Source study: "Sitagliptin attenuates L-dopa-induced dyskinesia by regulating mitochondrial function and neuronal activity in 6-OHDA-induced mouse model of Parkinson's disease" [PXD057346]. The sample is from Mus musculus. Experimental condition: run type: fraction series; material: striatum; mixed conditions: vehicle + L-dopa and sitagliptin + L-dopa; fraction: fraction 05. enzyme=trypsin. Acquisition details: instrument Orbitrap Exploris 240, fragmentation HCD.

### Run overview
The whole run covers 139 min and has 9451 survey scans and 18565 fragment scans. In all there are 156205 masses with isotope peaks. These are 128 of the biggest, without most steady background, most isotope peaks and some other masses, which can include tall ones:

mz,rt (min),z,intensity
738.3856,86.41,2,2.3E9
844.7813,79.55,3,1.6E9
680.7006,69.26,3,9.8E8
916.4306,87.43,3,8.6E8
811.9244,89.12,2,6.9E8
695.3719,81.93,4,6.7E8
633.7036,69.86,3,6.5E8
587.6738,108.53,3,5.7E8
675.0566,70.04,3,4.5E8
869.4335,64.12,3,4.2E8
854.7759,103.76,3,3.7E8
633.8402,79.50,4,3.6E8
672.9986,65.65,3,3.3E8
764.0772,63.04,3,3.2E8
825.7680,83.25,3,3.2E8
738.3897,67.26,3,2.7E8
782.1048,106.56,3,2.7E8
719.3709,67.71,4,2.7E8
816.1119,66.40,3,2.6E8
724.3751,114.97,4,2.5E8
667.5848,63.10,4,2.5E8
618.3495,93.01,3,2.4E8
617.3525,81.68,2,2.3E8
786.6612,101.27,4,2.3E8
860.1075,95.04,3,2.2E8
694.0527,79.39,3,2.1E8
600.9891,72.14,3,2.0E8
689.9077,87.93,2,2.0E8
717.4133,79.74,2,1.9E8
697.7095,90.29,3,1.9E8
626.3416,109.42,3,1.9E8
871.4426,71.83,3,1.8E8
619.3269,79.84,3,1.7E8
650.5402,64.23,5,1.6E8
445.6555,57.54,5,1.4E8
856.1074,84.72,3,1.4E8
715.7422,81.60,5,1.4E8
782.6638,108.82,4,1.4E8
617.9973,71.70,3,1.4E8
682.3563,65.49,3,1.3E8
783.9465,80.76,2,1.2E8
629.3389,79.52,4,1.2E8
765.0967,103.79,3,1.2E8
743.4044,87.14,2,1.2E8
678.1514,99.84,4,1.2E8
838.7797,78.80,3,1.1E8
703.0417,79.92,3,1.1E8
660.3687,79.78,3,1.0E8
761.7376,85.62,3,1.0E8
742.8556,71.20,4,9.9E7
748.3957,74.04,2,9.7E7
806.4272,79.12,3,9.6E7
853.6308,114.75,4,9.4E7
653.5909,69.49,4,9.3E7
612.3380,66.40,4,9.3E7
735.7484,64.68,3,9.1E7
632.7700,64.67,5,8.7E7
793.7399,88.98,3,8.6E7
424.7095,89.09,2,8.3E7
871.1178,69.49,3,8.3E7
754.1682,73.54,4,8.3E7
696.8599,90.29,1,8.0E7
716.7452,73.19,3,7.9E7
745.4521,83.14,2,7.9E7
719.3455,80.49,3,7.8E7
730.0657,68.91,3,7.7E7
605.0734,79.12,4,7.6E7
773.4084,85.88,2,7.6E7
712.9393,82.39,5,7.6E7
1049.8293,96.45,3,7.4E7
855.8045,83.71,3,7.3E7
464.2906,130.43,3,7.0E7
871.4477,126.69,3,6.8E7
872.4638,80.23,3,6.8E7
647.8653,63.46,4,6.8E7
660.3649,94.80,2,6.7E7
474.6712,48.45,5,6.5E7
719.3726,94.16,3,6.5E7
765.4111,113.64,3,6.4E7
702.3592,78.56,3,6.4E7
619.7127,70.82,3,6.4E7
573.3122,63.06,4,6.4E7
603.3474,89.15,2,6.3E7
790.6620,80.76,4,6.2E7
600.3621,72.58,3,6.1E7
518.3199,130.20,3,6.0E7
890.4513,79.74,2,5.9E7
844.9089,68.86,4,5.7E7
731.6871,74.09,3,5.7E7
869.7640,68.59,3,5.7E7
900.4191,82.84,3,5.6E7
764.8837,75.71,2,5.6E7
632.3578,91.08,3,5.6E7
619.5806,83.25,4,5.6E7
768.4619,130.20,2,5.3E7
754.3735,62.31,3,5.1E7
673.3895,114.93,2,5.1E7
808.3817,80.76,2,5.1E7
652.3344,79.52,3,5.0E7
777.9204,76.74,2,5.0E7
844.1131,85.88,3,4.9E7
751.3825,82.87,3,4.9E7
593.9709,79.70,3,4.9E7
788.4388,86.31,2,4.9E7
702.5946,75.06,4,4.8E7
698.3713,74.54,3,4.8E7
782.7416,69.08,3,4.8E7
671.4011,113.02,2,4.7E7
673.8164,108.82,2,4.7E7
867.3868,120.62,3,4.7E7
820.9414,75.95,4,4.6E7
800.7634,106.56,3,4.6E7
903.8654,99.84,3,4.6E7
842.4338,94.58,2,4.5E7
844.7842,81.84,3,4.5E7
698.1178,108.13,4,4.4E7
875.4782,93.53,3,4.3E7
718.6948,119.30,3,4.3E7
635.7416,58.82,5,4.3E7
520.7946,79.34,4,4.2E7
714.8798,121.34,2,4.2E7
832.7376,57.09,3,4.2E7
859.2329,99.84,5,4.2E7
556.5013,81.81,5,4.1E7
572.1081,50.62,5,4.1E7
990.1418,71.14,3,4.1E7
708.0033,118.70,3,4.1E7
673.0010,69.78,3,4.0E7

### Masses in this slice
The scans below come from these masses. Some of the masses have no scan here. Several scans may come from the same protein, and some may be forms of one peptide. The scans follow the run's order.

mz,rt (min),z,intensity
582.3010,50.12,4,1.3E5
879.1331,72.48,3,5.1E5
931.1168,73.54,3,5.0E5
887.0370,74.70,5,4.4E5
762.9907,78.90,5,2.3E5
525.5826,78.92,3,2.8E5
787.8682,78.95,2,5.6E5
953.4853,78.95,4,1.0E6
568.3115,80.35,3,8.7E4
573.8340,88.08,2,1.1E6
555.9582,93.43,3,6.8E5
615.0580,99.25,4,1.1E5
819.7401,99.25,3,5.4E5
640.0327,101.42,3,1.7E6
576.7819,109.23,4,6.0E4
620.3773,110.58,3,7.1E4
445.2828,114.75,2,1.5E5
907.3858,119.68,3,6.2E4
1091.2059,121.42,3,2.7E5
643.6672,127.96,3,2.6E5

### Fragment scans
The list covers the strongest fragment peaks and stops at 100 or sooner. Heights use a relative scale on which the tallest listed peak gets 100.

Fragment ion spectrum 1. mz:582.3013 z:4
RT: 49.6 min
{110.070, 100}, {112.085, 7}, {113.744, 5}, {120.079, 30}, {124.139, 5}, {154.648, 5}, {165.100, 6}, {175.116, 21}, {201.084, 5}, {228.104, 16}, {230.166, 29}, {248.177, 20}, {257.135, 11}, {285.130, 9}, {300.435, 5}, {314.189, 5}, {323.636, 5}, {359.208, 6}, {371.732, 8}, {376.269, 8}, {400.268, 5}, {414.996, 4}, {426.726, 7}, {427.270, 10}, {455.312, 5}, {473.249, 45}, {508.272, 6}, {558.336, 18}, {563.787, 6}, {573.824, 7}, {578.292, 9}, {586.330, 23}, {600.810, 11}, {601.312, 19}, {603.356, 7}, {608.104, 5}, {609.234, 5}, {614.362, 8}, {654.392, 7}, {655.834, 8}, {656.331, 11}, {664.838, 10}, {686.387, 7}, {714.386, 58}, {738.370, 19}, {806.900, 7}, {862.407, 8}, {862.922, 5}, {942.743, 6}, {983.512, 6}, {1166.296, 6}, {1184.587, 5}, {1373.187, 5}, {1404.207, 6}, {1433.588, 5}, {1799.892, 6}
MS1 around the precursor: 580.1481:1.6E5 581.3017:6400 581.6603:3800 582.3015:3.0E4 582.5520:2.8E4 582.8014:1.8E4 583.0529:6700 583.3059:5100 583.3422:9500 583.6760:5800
Ion assignments: 110.070 is immonium H | 112.085 is immonium R-NH3 | 120.079 is immonium F | 175.116 is y1 | 201.084 is internal-AE | 230.166 is tag ion | 257.135 is internal-HF-CO | 285.130 is internal-HF | 314.189 is y2-NH3 | 359.208 is b1 | 371.732 is y6++ | 427.270 is y3-NH3 | 473.249 is b2 | 558.336 is a3 | 563.787 is b7++ | 586.330 is b3 | 600.810 is y10++ | 654.392 is y5-NH3 | 655.834 is y11-H2O++ | 656.331 is y11-NH3++ | 664.838 is y11++ | 686.387 is a4 | 714.386 is b4 | 738.370 is y12++ | 806.900 is y13++ | 862.407 is y14-NH3++ | 983.512 is y8-NH3
Rank 1: (tmt)-ENIQHFQAEEEANLLRR (firm)
Protein: Serine/threonine-protein kinase TAO1 (Taok1, Q5F2E8)

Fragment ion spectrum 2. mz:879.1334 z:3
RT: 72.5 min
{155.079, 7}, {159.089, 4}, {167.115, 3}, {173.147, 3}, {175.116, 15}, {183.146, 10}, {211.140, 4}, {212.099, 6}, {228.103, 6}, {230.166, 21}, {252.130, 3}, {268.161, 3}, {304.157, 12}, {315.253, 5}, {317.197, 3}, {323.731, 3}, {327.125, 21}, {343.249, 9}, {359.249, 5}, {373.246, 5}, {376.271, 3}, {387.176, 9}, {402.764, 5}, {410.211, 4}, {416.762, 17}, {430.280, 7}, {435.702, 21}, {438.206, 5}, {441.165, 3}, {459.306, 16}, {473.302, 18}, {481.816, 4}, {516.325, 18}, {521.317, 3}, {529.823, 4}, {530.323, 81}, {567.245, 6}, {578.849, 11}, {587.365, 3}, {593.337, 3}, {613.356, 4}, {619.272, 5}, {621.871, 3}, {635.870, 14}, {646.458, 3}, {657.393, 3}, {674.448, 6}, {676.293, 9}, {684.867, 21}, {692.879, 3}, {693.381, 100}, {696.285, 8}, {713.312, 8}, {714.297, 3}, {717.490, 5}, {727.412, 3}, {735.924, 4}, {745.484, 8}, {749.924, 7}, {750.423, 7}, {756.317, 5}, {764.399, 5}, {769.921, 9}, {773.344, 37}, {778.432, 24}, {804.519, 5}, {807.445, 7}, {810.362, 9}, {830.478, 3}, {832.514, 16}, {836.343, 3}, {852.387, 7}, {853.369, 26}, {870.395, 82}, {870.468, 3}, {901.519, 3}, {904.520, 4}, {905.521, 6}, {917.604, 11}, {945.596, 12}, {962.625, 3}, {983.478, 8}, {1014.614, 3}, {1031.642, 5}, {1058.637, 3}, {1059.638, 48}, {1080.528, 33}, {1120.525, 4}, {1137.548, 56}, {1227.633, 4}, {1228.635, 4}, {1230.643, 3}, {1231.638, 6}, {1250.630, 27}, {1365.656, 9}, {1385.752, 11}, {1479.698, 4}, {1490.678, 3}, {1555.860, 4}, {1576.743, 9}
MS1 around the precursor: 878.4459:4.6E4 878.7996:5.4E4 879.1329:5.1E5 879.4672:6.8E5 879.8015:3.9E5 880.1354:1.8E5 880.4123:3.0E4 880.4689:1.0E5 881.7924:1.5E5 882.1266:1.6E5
Ion assignments: 155.079 is internal-GP | 159.089 is immonium W | 175.116 is y1 | 183.146 is internal-PL-CO | 211.140 is internal-PL | 212.099 is internal-NP | 230.166 is tag ion | 252.130 is internal-PPG | 268.161 is internal-LGP | 304.157 is y2 | 317.197 is b1 | 327.125 is internal-PND | 373.246 is b3++ | 387.176 is y6++ | 416.762 is b4++ | 435.702 is y7++ | 438.206 is internal-PPGW | 441.165 is internal-NPND | 473.302 is b5++ | 516.325 is internal-K(tmt)AS | 521.317 is b6-H2O++ | 530.323 is b6++ | 567.245 is internal-PPGWE | 578.849 is b7++ | 619.272 is y4 | 635.870 is b8++ | 646.458 is a2 | 674.448 is b2 | 676.293 is y5 | 684.867 is b9-NH3++ | 693.381 is b9++ | 696.285 is internal-PPGWEE | 717.490 is a3 | 745.484 is b3 | 749.924 is b10++ | 750.423 is b10++ M+1 | 756.317 is y6-NH3 | 769.921 is b11-NH3++ | 773.344 is y6 | 778.432 is b11++ | 804.519 is a4 | 832.514 is b4 | 852.387 is y7-H2O | 853.369 is y7-NH3 | 870.395 is y7 | 917.604 is a5 | 945.596 is b5 | 983.478 is y8 | 1031.642 is a6 | 1059.638 is b6 | 1080.528 is y9 | 1120.525 is y10-NH3 | 1137.548 is y10 | 1250.630 is y11 | 1365.656 is y12 | 1385.752 is b9 | 1479.698 is y13 | 1555.860 is b11 | 1576.743 is y14
Rank 1: (tmt)-SK(tmt)ASLNPNDLGPLPPGWEER (firm)
Protein: E3 ubiquitin-protein ligase NEDD4-like (Nedd4l, Q8CFI0)

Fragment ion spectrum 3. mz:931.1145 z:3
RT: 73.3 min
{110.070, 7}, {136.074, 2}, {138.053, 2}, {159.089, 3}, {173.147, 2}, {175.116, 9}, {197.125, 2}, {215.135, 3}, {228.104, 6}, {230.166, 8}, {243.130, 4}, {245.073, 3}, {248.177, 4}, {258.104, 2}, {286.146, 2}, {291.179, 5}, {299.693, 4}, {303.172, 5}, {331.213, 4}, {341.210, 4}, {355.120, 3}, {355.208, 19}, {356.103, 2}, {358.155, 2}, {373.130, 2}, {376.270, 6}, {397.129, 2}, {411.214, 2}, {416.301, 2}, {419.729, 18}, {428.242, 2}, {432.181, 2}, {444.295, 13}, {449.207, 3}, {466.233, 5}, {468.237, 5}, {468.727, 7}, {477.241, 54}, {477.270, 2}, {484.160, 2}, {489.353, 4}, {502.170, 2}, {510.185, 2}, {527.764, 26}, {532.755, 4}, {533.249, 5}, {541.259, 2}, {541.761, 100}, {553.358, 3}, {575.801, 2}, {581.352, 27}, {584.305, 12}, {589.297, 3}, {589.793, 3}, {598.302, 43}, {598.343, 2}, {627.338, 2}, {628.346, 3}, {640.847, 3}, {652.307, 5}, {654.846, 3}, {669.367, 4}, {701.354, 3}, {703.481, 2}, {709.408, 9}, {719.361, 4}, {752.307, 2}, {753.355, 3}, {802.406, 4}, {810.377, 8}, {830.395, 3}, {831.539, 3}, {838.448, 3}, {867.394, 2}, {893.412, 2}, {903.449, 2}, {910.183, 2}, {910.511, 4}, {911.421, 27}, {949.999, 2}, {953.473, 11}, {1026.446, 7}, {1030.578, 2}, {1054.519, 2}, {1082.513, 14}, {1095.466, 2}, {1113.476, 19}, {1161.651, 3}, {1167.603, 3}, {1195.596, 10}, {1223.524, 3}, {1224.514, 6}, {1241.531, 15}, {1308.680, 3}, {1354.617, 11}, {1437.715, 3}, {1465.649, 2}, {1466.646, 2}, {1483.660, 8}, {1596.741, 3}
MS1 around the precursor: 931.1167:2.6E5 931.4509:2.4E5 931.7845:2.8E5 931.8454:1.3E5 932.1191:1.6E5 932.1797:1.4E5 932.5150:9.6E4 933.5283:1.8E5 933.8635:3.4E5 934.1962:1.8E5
Ion assignments: 110.070 is immonium H | 136.074 is immonium Y | 159.089 is immonium W | 175.116 is y1 | 215.135 is internal-EL-CO | 230.166 is tag ion | 243.130 is internal-EL | 245.073 is internal-ED | 258.104 is internal-QE | 286.146 is y2-NH3 | 291.179 is b3++ | 303.172 is y2 | 331.213 is b1 | 355.120 is internal-QED-H2O | 355.208 is b4++ | 358.155 is internal-DEL | 373.130 is internal-QED | 411.214 is b5-NH3++ | 416.301 is a2 | 419.729 is b5++ | 444.295 is b2 | 449.207 is y3-NH3 | 466.233 is y3 | 468.237 is b6-H2O++ | 468.727 is b6-NH3++ | 477.241 is b6++ | 502.170 is internal-QEDE | 510.185 is internal-HQED | 532.755 is b7-H2O++ | 533.249 is b7-NH3++ | 541.761 is b7++ | 553.358 is a3 | 581.352 is b3 | 589.297 is b8-H2O++ | 589.793 is b8-NH3++ | 598.302 is b8++ | 652.307 is y4 | 654.846 is b9++ | 709.408 is b4 | 719.361 is b10++ | 753.355 is y5 | 810.377 is y6 | 838.448 is b5 | 893.412 is y7-H2O | 911.421 is y7 | 953.473 is b6 | 1026.446 is y8 | 1054.519 is a7 | 1082.513 is b7 | 1095.466 is y9-H2O | 1113.476 is y9 | 1167.603 is a8 | 1195.596 is b8 | 1223.524 is y10-H2O | 1224.514 is y10-NH3 | 1241.531 is y10 | 1308.680 is b9 | 1354.617 is y11 | 1437.715 is b10 | 1465.649 is y12-H2O | 1466.646 is y12-H2O M+1 | 1483.660 is y12 | 1596.741 is y13
Rank 1: (tmt)-TIHQEDELIEIQSDTGTWYQR (firm)
Protein: Synaptic vesicle glycoprotein 2A (Sv2a, Q9JIS5)

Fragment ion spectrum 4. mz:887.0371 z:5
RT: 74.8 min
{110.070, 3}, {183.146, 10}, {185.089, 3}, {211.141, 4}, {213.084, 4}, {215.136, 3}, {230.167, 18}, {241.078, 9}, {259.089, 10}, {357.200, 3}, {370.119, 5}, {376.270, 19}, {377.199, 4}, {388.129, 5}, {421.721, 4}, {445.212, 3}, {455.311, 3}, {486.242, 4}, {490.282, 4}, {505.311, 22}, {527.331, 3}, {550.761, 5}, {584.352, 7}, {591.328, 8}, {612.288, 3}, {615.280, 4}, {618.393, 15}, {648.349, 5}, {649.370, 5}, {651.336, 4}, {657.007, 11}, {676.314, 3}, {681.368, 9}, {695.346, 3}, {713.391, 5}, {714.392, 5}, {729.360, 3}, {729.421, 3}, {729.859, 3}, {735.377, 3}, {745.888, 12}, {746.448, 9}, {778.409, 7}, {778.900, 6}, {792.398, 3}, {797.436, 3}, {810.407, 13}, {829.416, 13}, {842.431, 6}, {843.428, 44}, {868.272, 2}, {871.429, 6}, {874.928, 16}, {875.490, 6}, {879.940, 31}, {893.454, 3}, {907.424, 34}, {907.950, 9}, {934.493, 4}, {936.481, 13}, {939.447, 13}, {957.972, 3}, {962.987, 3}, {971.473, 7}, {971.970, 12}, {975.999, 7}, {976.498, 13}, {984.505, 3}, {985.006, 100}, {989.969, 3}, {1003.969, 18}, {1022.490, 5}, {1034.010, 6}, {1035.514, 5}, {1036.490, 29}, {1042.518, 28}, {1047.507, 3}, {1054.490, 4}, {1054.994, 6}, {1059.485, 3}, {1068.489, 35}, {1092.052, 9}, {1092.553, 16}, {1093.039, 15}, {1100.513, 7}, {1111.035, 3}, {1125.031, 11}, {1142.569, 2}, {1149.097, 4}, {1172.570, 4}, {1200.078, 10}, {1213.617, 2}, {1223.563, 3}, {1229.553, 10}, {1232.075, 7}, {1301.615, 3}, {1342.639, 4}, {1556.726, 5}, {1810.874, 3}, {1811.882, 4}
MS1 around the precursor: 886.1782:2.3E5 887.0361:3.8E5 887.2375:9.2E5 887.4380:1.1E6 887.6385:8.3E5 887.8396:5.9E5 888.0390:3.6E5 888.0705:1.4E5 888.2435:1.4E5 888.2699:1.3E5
Ion assignments: 110.070 is immonium H | 183.146 is internal-PL-CO | 185.089 is internal-DP-CO | 211.141 is internal-PL | 213.084 is internal-DP | 215.136 is internal-LT | 230.167 is tag ion | 241.078 is internal-EE-H2O | 259.089 is internal-EE | 370.119 is internal-EEE-H2O | 376.270 is y1 | 377.199 is b1 | 388.129 is internal-EEE | 455.311 is internal-PK(tmt) | 490.282 is b2 | 505.311 is y2 | 527.331 is b3-CH4SO | 584.352 is b4-CH4SO | 591.328 is b3 | 618.393 is y3 | 648.349 is b4 | 657.007 is y14+++ | 681.368 is b9++ | 695.346 is y15+++ | 713.391 is internal-PK(tmt)EE | 729.360 is y9++ | 729.421 is y4-NH3 | 729.859 is y9++ M+1 | 735.377 is b5 | 745.888 is b10++ | 746.448 is y4 | 778.900 is y10++ | 792.398 is b6 | 810.407 is b11++ | 829.416 is y11++ | 842.431 is internal-PK(tmt)EEE | 843.428 is b7-CH4SO | 871.429 is y12-NH3++ | 874.928 is b12++ | 875.490 is y5 | 879.940 is y12++ | 907.424 is b7 | 936.481 is y13++ | 939.447 is b13++ | 971.473 is internal-PK(tmt)EEEE | 975.999 is y14-H2O++ | 976.498 is y14-NH3++ | 985.006 is y14++ | 1003.969 is b14++ | 1034.010 is y15-NH3++ | 1035.514 is y6 | 1042.518 is y15++ | 1059.485 is b15-H2O++ | 1068.489 is b15++ | 1092.052 is y16++ | 1092.553 is y16++ M+1 | 1125.031 is b16++ | 1172.570 is y7 | 1223.563 is b18-NH3++ | 1232.075 is b18++ | 1301.615 is y8
Rank 1: (tmt)-M(ox)LTGSGDPK(tmt)EEEEEELVDPLTTVREHC(cam)EQLEK(tmt) (firm)
Protein: Cytochrome b-c1 complex subunit 6, mitochondrial (Uqcrh, P99028)

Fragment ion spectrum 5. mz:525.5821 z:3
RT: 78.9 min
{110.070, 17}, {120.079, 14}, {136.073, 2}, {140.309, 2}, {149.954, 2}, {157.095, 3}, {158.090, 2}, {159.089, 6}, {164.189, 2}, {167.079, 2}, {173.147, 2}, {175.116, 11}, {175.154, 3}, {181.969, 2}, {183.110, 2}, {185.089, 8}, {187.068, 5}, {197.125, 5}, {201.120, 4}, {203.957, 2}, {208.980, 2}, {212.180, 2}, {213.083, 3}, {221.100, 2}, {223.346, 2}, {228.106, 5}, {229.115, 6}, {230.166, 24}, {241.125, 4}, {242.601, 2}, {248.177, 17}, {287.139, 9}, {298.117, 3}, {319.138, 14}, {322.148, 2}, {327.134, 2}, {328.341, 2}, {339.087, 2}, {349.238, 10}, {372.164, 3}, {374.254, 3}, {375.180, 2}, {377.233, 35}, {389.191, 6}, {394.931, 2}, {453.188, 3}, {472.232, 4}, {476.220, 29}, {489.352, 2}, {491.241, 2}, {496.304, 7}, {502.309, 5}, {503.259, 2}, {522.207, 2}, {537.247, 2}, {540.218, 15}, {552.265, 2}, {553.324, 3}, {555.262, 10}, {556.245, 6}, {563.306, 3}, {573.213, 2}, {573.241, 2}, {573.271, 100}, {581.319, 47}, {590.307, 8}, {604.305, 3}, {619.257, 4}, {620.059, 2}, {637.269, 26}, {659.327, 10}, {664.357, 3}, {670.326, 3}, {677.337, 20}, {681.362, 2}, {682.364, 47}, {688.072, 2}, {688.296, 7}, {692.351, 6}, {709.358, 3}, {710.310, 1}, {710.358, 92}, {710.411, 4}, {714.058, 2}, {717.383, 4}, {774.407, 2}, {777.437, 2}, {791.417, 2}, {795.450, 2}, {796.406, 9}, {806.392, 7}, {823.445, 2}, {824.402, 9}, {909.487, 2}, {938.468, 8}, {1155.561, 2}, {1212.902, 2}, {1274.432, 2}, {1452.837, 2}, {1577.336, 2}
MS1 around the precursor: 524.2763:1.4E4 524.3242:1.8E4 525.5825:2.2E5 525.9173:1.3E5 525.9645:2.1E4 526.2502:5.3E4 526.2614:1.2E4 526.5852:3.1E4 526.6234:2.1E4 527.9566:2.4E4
Ion assignments: 120.079 is immonium F | 158.090 is y1-NH3 | 175.116 is y1 | 230.166 is tag ion | 287.139 is y5-CH4SO++ | 319.138 is y5++ | 322.148 is y2 | 349.238 is a1 | 377.233 is b1 | 389.191 is y3-CH4SO | 453.188 is y3 | 476.220 is y4-CH4SO | 496.304 is a2 | 522.207 is y4-H2O | 540.218 is y4 | 553.324 is a3 | 563.306 is b3-H2O | 573.271 is y5-CH4SO | 581.319 is b3 | 619.257 is y5-H2O | 637.269 is y5 | 682.364 is a4 | 688.296 is y6-CH4SO | 692.351 is b4-H2O | 710.358 is b4 | 795.450 is a5 | 823.445 is b5 | 938.468 is b6
Rank 1: (tmt)-FFGEIDPSMM(ox)R (good)
Protein: Voltage-dependent calcium channel subunit alpha-2/delta-1 (Cacna2d1, O08532)

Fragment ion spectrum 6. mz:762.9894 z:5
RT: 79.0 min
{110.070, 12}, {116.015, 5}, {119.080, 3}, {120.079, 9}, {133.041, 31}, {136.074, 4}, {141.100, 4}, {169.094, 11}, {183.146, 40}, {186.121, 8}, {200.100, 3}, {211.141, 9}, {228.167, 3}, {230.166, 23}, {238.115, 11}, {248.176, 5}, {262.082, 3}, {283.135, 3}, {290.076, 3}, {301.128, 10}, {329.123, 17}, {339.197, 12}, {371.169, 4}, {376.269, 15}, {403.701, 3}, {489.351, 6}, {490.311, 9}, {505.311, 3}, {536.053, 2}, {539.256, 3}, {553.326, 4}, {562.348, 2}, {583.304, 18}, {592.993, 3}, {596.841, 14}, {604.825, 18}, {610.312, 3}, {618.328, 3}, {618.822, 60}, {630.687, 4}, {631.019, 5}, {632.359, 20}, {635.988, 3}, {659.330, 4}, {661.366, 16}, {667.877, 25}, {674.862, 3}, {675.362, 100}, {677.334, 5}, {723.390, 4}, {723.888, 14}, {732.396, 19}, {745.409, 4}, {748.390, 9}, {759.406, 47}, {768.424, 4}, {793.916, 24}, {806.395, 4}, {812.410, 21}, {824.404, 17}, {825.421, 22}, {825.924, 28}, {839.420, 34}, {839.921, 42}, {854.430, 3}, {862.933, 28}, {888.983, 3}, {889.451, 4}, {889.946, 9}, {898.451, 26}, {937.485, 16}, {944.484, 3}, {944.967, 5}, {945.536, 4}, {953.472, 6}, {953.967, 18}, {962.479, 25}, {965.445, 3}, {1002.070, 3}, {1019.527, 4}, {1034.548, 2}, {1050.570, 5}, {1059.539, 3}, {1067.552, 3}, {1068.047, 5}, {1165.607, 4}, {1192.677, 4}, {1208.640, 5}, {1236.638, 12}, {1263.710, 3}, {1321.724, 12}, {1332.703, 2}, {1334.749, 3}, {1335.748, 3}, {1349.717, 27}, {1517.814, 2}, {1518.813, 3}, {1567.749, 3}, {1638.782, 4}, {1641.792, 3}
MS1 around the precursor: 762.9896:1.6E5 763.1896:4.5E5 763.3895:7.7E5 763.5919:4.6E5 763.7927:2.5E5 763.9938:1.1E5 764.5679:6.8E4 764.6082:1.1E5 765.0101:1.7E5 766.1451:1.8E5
Ion assignments: 120.079 is immonium F | 133.041 is immonium C(cam) | 141.100 is internal-PA-CO | 169.094 is internal-PA | 183.146 is internal-LP-CO | 200.100 is internal-QA | 211.141 is internal-LP | 230.166 is tag ion | 262.082 is internal-TC(cam) | 290.076 is internal-C(cam)E | 329.123 is internal-PAC(cam) | 339.197 is internal-PIQ | 371.169 is internal-C(cam)PI | 376.269 is y1 | 490.311 is y2 | 539.256 is internal-PAC(cam)PI | 553.326 is y5++ | 583.304 is b7++ | 596.841 is y6++ | 610.312 is b8-NH3++ | 618.822 is b8++ | 632.359 is y7++ | 667.877 is y8++ | 675.362 is b9++ | 723.390 is y9-H2O++ | 723.888 is b10++ | 732.396 is y9++ | 748.390 is y4 | 759.406 is b11++ | 812.410 is y10++ | 839.420 is b12++ | 839.921 is b12++ M+1 | 862.933 is y11++ | 889.451 is y12-H2O++ | 889.946 is y12-NH3++ | 898.451 is y12++ | 944.484 is b14++ | 953.472 is y13-H2O++ | 953.967 is y13-NH3++ | 962.479 is y13++ | 1067.552 is y15++ | 1068.047 is y15++ M+1 | 1165.607 is b7 | 1192.677 is y6 | 1208.640 is a8 | 1236.638 is b8 | 1263.710 is y7 | 1321.724 is a9 | 1332.703 is b9-NH3 | 1334.749 is y8 | 1335.748 is y8 M+1 | 1349.717 is b9 | 1517.814 is b11 | 1518.813 is b11 M+1
Rank 1: (tmt)-LFREEFNALPAC(cam)PIQATC(cam)EAASK(tmt)EENK(tmt) (firm)
Protein: Receptor-type tyrosine-protein phosphatase alpha (Ptpra, P18052)

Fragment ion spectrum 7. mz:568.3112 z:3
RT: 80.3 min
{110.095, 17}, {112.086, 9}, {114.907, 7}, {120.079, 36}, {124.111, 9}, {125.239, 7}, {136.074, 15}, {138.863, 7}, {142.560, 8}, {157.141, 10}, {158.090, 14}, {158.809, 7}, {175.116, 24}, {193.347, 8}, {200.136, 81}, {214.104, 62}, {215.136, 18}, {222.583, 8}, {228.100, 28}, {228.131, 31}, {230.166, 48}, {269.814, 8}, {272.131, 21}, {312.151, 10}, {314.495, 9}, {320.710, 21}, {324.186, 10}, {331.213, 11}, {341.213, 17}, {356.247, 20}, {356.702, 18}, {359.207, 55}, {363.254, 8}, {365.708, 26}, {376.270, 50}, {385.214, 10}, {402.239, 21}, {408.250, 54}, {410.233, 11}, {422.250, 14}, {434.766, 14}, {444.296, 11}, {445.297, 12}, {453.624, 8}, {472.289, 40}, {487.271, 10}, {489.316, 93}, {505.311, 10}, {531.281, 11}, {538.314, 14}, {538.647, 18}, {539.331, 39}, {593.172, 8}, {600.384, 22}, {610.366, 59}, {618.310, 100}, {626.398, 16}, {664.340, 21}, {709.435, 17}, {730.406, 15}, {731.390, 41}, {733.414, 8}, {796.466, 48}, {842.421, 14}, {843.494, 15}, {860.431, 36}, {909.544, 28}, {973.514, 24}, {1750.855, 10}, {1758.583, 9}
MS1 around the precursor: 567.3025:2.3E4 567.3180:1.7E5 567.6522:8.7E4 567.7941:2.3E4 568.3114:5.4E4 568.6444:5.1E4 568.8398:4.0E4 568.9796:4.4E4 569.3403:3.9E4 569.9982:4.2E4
Ion assignments: 230.166 is tag ion | 331.213 is a1 | 359.207 is b1 | 365.708 is y4++ | 376.270 is y1 | 422.250 is y5++ | 664.340 is y9-NH3++ | 730.406 is y4 | 842.421 is b5-H2O | 843.494 is y5 | 860.431 is b5 | 973.514 is b6
Rank 1: (tmt)-EC(cam)LEVIPPC(cam)K(tmt) (fair)
Protein: Guanine nucleotide exchange factor VAV2 (Vav2, Q60992), if the peptide is right

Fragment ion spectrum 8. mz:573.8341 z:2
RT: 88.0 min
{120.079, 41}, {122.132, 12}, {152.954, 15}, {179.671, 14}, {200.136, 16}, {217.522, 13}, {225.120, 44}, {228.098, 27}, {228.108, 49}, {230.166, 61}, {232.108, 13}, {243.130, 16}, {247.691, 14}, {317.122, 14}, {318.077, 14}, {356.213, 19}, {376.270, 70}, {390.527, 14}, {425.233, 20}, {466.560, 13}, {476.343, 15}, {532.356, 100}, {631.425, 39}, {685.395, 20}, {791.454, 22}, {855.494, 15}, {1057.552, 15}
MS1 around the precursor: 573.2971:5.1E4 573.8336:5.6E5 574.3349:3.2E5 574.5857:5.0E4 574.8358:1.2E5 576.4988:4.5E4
Ion assignments: 225.120 is b2-H2O | 230.166 is tag ion | 243.130 is b2 | 317.122 is internal-C(cam)VG | 356.213 is b3 | 376.270 is y1 | 532.356 is y3 | 631.425 is y4 | 791.454 is y5
Rank 1: (ac)-SLLC(cam)VGVK(tmt) (firm)
Protein: Protein unc-13 homolog A (Unc13a, Q4KUS2)

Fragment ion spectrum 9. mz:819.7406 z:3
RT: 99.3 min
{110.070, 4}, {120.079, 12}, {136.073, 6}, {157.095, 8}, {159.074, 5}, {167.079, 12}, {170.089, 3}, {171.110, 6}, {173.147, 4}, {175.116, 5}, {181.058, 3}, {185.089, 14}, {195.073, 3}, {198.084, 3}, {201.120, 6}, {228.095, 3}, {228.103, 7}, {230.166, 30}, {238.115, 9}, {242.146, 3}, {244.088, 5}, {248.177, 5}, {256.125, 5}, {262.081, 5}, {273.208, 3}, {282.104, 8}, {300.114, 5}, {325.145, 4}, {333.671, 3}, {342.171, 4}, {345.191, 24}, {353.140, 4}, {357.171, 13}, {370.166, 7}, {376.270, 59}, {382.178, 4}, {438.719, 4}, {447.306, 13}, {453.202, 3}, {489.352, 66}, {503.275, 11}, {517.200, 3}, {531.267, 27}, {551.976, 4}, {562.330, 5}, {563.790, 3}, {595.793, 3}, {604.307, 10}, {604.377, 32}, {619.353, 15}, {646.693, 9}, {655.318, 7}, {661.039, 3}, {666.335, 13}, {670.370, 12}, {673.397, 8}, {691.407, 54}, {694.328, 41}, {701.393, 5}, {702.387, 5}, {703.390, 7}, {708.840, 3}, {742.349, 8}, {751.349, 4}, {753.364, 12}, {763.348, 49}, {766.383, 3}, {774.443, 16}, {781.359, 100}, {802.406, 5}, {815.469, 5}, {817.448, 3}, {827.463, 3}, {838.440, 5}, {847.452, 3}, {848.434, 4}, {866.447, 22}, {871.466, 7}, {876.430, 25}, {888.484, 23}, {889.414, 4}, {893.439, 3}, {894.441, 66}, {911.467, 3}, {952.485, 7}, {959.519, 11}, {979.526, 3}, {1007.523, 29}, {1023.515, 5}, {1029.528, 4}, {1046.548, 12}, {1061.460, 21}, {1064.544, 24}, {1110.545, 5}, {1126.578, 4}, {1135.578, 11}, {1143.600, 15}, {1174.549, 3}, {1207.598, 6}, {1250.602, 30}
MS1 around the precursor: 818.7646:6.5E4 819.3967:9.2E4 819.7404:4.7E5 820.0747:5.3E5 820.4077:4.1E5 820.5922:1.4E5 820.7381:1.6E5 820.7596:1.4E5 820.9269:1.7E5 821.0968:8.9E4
Ion assignments: 136.073 is immonium Y | 157.095 is internal-PS-CO | 159.074 is internal-SA | 167.079 is internal-PS-H2O | 171.110 is internal-LG | 185.089 is internal-PS | 201.120 is internal-SI | 230.166 is tag ion | 238.115 is internal-PSA-H2O | 242.146 is internal-LGA | 244.088 is internal-GAD | 256.125 is internal-PSA | 262.081 is internal-NM(ox) | 282.104 is internal-DPS-H2O | 300.114 is internal-DPS | 345.191 is b1 | 357.171 is internal-LGAD | 370.166 is internal-PSAN | 376.270 is y1 | 489.352 is y2 | 503.275 is a2 | 517.200 is internal-PSANM(ox) | 531.267 is b2 | 595.793 is y9-NH3++ | 604.307 is y9++ | 604.377 is y3 | 666.335 is a3 | 673.397 is y4-H2O | 691.407 is y4 | 694.328 is b3 | 753.364 is a4 | 763.348 is b4-H2O | 774.443 is y5-CH4SO | 781.359 is b4 | 838.440 is y5 | 866.447 is a5 | 876.430 is b5-H2O | 888.484 is y6-CH4SO | 894.441 is b5 | 952.485 is y6 | 959.519 is y7-CH4SO | 979.526 is a6 | 1007.523 is b6 | 1023.515 is y7 | 1046.548 is y8-CH4SO | 1064.544 is b7 | 1110.545 is y8 | 1135.578 is b8 | 1143.600 is y9-CH4SO | 1207.598 is y9 | 1250.602 is b9
Rank 1: (tmt)-DWYSILGADPSANM(ox)SDLK(tmt) (firm)
Protein: DnaJ homolog subfamily C member 24 (Dnajc24, Q91ZF0)

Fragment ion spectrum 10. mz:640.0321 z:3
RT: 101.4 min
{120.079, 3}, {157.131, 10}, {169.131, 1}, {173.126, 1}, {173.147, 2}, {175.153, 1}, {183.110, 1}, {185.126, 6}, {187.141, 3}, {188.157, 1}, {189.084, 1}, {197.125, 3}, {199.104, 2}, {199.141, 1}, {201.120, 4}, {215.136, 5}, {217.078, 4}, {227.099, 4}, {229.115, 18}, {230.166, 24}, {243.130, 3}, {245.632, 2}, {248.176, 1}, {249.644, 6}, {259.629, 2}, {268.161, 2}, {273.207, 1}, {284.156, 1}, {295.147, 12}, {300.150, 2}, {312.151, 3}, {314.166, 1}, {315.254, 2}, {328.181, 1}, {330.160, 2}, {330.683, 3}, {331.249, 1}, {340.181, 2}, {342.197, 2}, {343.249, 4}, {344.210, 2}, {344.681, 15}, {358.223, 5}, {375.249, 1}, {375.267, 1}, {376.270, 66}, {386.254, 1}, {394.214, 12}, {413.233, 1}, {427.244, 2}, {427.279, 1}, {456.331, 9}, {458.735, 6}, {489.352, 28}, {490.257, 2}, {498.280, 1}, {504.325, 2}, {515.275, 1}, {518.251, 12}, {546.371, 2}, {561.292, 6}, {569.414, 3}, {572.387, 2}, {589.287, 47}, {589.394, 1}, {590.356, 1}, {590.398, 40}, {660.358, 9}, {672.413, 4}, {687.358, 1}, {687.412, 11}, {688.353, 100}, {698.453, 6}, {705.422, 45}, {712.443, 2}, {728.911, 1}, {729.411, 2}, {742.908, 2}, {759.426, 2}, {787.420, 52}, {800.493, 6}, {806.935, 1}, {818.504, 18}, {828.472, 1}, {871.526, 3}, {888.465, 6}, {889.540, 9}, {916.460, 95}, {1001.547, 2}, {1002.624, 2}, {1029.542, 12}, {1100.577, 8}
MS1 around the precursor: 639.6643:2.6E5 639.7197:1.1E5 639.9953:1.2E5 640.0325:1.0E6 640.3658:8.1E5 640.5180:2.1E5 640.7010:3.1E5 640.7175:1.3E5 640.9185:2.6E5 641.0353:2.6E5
Ion assignments: 157.131 is internal-LA-CO | 185.126 is internal-LA | 187.141 is internal-TI-CO | 189.084 is internal-DT-CO | 197.125 is internal-TI-H2O | 199.141 is internal-VV | 201.120 is internal-VE-CO | 215.136 is internal-TI | 217.078 is internal-DT | 229.115 is internal-VE | 230.166 is tag ion | 243.130 is internal-EL | 300.150 is internal-ALD | 312.151 is internal-LDT-H2O | 314.166 is internal-ELA | 328.181 is internal-VVE | 330.160 is internal-LDT | 342.197 is internal-VEL | 344.210 is y4-H2O++ | 358.223 is b1 | 376.270 is y1 | 413.233 is internal-VELA | 427.244 is internal-ELAL | 489.352 is y2 | 490.257 is a2 | 518.251 is b2 | 561.292 is a3 | 572.387 is y3-H2O | 589.287 is b3 | 590.398 is y3 | 660.358 is a4 | 687.412 is y4-H2O | 688.353 is b4 | 705.422 is y4 | 759.426 is a5 | 787.420 is b5 | 800.493 is y5-H2O | 818.504 is y5 | 871.526 is y6-H2O | 888.465 is a6 | 889.540 is y6 | 916.460 is b6 | 1001.547 is a7 | 1002.624 is y7 | 1029.542 is b7 | 1100.577 is b8
Rank 1: (tmt)-QC(cam)AVVELALDTIK(tmt) (firm)
Protein: Protein unc-13 homolog A (Unc13a, Q4KUS2)

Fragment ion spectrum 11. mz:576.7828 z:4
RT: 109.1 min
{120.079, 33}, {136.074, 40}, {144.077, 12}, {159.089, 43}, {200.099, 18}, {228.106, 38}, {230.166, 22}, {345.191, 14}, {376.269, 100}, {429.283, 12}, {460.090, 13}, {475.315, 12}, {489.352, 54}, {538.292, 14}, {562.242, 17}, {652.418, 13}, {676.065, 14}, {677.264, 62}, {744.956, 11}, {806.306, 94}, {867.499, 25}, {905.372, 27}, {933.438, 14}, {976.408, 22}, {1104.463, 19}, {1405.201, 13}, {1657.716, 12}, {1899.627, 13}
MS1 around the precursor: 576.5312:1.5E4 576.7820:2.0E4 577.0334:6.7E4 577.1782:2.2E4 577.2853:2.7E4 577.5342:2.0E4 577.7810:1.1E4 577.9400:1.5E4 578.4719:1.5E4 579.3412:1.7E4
Ion assignments: 120.079 is immonium F | 136.074 is immonium Y | 159.089 is immonium W | 200.099 is internal-AQ | 230.166 is tag ion | 345.191 is b1 | 376.269 is y1 | 489.352 is y2 | 562.242 is b3 | 652.418 is y3 | 677.264 is b4 | 806.306 is b5 | 867.499 is y5 | 905.372 is b6 | 976.408 is b7 | 1104.463 is b8
Rank 1: (tmt)-DC(cam)GDEVAQWFTNYLK(tmt) (firm)
Protein: Mitochondrial amidoxime reducing component 2 (Mtarc2, Q922Q1)

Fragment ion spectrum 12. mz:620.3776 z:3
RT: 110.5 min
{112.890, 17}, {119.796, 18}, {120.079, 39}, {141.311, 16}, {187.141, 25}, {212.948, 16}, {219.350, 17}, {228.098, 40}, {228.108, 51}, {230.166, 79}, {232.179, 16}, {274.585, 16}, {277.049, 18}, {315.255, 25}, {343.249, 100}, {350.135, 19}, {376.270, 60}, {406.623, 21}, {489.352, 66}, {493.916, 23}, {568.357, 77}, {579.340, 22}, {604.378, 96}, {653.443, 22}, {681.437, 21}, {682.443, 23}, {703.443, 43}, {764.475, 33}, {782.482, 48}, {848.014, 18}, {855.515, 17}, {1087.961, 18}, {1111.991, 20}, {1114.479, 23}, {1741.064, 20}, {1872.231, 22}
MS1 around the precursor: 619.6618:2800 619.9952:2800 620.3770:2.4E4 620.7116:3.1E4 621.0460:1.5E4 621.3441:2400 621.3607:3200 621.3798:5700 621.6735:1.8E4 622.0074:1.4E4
Ion assignments: 120.079 is immonium F | 230.166 is tag ion | 315.255 is a1 | 343.249 is b1 | 376.270 is y1 | 489.352 is y2 | 568.357 is b3 | 604.378 is y3 | 653.443 is a4 | 681.437 is b4 | 703.443 is y4 | 764.475 is b5-H2O | 782.482 is b5
Rank 1: (tmt)-IPQITLNFVDLK(tmt) (firm)
Protein: Voltage-gated inwardly rectifying potassium channel KCNH2 (Kcnh2, O35219)

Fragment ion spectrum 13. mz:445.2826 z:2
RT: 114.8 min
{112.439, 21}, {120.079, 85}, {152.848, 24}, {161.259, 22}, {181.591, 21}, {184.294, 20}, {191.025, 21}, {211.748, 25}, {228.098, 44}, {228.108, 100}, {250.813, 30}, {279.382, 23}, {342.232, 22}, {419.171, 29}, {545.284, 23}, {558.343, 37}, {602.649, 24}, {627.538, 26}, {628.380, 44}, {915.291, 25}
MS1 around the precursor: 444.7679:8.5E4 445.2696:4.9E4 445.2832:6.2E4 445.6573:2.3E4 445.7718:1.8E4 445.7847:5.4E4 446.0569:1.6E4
Ion assignments: no assignments
Rank 1: none found

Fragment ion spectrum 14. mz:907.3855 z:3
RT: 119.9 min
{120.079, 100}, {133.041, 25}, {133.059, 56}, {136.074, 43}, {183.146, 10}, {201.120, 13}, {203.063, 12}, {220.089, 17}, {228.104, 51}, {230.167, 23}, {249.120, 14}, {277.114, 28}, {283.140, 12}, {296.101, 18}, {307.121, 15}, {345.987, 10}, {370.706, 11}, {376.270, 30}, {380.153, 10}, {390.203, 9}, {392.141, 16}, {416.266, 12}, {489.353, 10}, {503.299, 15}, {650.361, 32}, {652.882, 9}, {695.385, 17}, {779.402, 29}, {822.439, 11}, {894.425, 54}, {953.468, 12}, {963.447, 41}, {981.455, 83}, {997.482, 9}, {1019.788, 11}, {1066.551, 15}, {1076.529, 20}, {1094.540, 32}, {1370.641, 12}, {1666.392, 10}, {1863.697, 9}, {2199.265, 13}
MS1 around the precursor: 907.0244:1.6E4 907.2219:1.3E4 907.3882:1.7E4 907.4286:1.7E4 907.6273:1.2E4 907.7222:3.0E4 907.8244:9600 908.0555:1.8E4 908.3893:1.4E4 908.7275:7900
Ion assignments: 120.079 is immonium F | 133.041 is immonium C(cam) | 133.059 is y1 | 136.074 is immonium Y | 201.120 is internal-SL | 203.063 is y2-NH3 | 220.089 is y2 | 230.167 is tag ion | 249.120 is internal-FE-CO | 277.114 is internal-FE | 307.121 is y3 | 392.141 is internal-FED | 416.266 is b2 | 503.299 is b3 | 650.361 is b4 | 779.402 is b5 | 894.425 is b6 | 953.468 is a7 | 963.447 is b7-H2O | 981.455 is b7 | 1066.551 is a8 | 1076.529 is b8-H2O | 1094.540 is b8 | 1370.641 is b10
Rank 1: (tmt)-SVSFEDSLFEEC(cam)YFEDVTSSN (firm)
Protein: Synaptic vesicle glycoprotein 2A (Sv2a, Q9JIS5)

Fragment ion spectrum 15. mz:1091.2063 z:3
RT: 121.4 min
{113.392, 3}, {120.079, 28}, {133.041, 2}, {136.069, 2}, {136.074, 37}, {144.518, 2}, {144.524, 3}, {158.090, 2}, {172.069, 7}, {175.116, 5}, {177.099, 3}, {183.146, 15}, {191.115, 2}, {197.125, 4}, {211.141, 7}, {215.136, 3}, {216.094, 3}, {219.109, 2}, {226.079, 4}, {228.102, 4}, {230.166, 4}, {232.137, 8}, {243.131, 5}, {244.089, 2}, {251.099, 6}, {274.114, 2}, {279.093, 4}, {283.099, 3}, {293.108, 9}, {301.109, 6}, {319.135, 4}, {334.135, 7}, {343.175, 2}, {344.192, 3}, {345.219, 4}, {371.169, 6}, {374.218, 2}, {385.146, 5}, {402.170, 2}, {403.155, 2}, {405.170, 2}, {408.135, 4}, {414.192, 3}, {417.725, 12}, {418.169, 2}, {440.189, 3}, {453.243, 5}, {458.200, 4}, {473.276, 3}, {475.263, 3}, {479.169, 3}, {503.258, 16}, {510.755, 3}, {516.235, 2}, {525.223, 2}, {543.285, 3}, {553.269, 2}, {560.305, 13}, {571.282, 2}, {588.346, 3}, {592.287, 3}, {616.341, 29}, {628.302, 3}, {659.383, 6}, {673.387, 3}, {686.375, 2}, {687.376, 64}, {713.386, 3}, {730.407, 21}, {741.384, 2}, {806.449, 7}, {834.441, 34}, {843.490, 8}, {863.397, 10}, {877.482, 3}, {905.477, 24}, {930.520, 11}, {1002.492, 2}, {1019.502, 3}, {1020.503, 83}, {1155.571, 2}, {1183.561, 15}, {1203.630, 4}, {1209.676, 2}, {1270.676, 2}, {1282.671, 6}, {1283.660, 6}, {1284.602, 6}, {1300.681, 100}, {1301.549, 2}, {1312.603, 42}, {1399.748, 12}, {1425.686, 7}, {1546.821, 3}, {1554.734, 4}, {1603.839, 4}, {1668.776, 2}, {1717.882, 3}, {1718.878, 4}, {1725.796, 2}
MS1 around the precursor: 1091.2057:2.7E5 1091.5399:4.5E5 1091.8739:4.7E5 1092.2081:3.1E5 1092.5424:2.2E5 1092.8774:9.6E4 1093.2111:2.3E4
Ion assignments: 120.079 is immonium F | 133.041 is immonium C(cam) | 136.074 is immonium Y | 158.090 is y1-NH3 | 172.069 is internal-NG | 175.116 is y1 | 183.146 is internal-PI-CO | 191.115 is internal-AF-CO | 197.125 is internal-VP | 211.141 is internal-PI | 215.136 is internal-EL-CO | 216.094 is internal-SQ | 219.109 is internal-AF | 226.079 is internal-EN-H2O | 230.166 is tag ion | 232.137 is y2 | 243.131 is internal-EL | 244.089 is internal-EN | 251.099 is internal-DY-CO | 279.093 is internal-DY | 283.099 is internal-ENG-H2O | 293.108 is internal-YE | 301.109 is internal-ENG | 319.135 is internal-NGF | 334.135 is internal-FAD | 344.192 is internal-FVP | 345.219 is y3 | 371.169 is internal-PIC(cam) | 374.218 is b2 | 405.170 is internal-AFAD | 408.135 is internal-DYE | 414.192 is internal-IENG | 418.169 is internal-C(cam)SLG | 458.200 is internal-PIC(cam)S | 473.276 is y4 | 475.263 is a3 | 479.169 is internal-ADYE | 503.258 is b3 | 543.285 is y5-NH3 | 560.305 is y5 | 571.282 is internal-PIC(cam)SL | 588.346 is a4 | 616.341 is b4 | 628.302 is internal-PIC(cam)SLG | 659.383 is a5 | 673.387 is y6 | 687.376 is b5 | 713.386 is y7-NH3 | 730.407 is y7 | 806.449 is a6 | 834.441 is b6 | 843.490 is y8 | 877.482 is a7 | 905.477 is b7 | 930.520 is y9 | 1002.492 is b8-H2O | 1020.503 is b8 | 1155.571 is a9 | 1183.561 is b9 | 1203.630 is y11 | 1282.671 is y12-H2O | 1283.660 is y12-NH3 | 1284.602 is y23-NH3++ | 1300.681 is y12 | 1312.603 is b10 | 1399.748 is y13 | 1425.686 is b11 | 1546.821 is y14 | 1554.734 is b12 | 1603.839 is y15 | 1668.776 is b13 | 1717.882 is y16 | 1718.878 is y16 M+1 | 1725.796 is b14
Rank 1: (tmt)-GSELAFADYEIENGFVPIC(cam)SLGLSQIGR (firm)
Protein: Ryanodine receptor 3 (Ryr3, A2AGL3)

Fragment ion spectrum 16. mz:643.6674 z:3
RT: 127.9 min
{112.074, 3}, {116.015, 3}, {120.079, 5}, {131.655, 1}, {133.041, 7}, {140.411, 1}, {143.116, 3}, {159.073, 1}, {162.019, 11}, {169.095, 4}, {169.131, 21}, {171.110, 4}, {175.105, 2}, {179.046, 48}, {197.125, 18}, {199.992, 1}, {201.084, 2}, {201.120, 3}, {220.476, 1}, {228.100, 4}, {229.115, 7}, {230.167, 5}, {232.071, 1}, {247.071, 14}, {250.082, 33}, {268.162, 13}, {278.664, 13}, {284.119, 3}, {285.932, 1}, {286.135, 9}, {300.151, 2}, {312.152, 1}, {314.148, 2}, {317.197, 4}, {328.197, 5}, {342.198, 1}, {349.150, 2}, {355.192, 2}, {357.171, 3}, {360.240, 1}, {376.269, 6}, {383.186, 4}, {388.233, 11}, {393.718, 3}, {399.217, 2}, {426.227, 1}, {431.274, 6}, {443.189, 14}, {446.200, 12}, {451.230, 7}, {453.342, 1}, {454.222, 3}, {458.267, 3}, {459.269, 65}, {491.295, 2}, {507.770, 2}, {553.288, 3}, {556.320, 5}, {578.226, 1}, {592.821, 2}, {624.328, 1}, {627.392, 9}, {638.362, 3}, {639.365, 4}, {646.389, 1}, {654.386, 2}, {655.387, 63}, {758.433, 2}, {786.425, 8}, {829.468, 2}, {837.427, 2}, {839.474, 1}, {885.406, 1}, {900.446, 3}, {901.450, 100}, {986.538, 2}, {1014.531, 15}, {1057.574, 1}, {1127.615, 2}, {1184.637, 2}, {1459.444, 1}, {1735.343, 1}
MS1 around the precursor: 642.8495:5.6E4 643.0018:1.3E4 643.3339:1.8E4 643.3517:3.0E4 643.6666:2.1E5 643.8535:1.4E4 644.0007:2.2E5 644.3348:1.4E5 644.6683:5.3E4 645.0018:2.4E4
Ion assignments: 133.041 is immonium C(cam) | 143.116 is internal-LG-CO | 169.095 is internal-AP | 169.131 is internal-PV-CO | 171.110 is internal-LG | 179.046 is y1 | 197.125 is internal-PV | 201.120 is internal-DL-CO | 229.115 is internal-DL | 230.167 is tag ion | 232.071 is y2-H2O | 247.071 is internal-MD | 250.082 is y2 | 268.162 is internal-APV | 284.119 is internal-DAP | 286.135 is internal-GLD | 300.151 is internal-LDA | 317.197 is b1 | 342.198 is internal-DLL | 349.150 is y3 | 357.171 is internal-GLDA | 360.240 is a2 | 383.186 is internal-DAPV | 388.233 is b2 | 399.217 is internal-DLLG | 431.274 is a3 | 443.189 is internal-PVMD | 446.200 is y4 | 459.269 is b3 | 556.320 is b4 | 627.392 is a5 | 655.387 is b5 | 758.433 is a6 | 786.425 is b6 | 901.450 is b7 | 986.538 is a8 | 1014.531 is b8 | 1127.615 is b9 | 1184.637 is b10
Rank 1: (tmt)-SAAPVMDLLGLDAPVAC(cam) (good)
Protein: Stromal membrane-associated protein 2 (Smap2, Q7TN29)

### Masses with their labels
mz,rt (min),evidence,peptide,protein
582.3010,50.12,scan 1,(tmt)-ENIQHFQAEEEANLLRR,Taok1
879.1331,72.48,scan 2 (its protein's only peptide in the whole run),(tmt)-SK(tmt)ASLNPNDLGPLPPGWEER,Nedd4l (rests on one peptide)
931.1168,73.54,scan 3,(tmt)-TIHQEDELIEIQSDTGTWYQR,Sv2a
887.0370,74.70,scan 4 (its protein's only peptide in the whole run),(tmt)-M(ox)LTGSGDPK(tmt)EEEEEELVDPLTTVREHC(cam)EQLEK(tmt),Uqcrh (rests on one peptide)
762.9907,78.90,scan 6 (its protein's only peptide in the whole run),(tmt)-LFREEFNALPAC(cam)PIQATC(cam)EAASK(tmt)EENK(tmt),Ptpra (rests on one peptide)
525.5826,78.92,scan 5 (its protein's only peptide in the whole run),(tmt)-FFGEIDPSMM(ox)R,Cacna2d1 (rests on one peptide)
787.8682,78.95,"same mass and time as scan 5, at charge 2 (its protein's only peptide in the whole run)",(tmt)-FFGEIDPSMM(ox)R,Cacna2d1 (rests on one peptide)
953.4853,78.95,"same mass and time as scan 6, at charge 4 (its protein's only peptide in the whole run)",(tmt)-LFREEFNALPAC(cam)PIQATC(cam)EAASK(tmt)EENK(tmt),Ptpra (rests on one peptide)
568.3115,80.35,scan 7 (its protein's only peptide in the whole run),(tmt)-EC(cam)LEVIPPC(cam)K(tmt) (uncertain),"Vav2, if the peptide is right (rests on one peptide)"
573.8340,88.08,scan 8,(ac)-SLLC(cam)VGVK(tmt),Unc13a
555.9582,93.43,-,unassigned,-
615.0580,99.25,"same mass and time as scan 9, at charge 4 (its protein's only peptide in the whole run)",(tmt)-DWYSILGADPSANM(ox)SDLK(tmt),Dnajc24 (rests on one peptide)
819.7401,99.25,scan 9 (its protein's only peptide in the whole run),(tmt)-DWYSILGADPSANM(ox)SDLK(tmt),Dnajc24 (rests on one peptide)
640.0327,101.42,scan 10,(tmt)-QC(cam)AVVELALDTIK(tmt),Unc13a
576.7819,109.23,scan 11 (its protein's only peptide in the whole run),(tmt)-DC(cam)GDEVAQWFTNYLK(tmt),Mtarc2 (rests on one peptide)
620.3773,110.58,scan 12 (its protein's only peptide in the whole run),(tmt)-IPQITLNFVDLK(tmt),Kcnh2 (rests on one peptide)
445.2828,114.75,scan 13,unassigned,-
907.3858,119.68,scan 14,(tmt)-SVSFEDSLFEEC(cam)YFEDVTSSN,Sv2a
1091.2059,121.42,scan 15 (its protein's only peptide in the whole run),(tmt)-GSELAFADYEIENGFVPIC(cam)SLGLSQIGR,Ryr3 (rests on one peptide)
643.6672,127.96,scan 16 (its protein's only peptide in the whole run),(tmt)-SAAPVMDLLGLDAPVAC(cam),Smap2 (rests on one peptide)

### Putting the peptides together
- Scans 3 and 14: 2 peptides of Synaptic vesicle glycoprotein 2A (Sv2a, Q9JIS5). These scans cover residues 399-419 and 523-543 of its 742 residues.
- Scans 8 and 10: 2 peptides of Protein unc-13 homolog A (Unc13a, Q4KUS2). These scans cover residues 2-9 and 1467-1479 of its 1712 residues.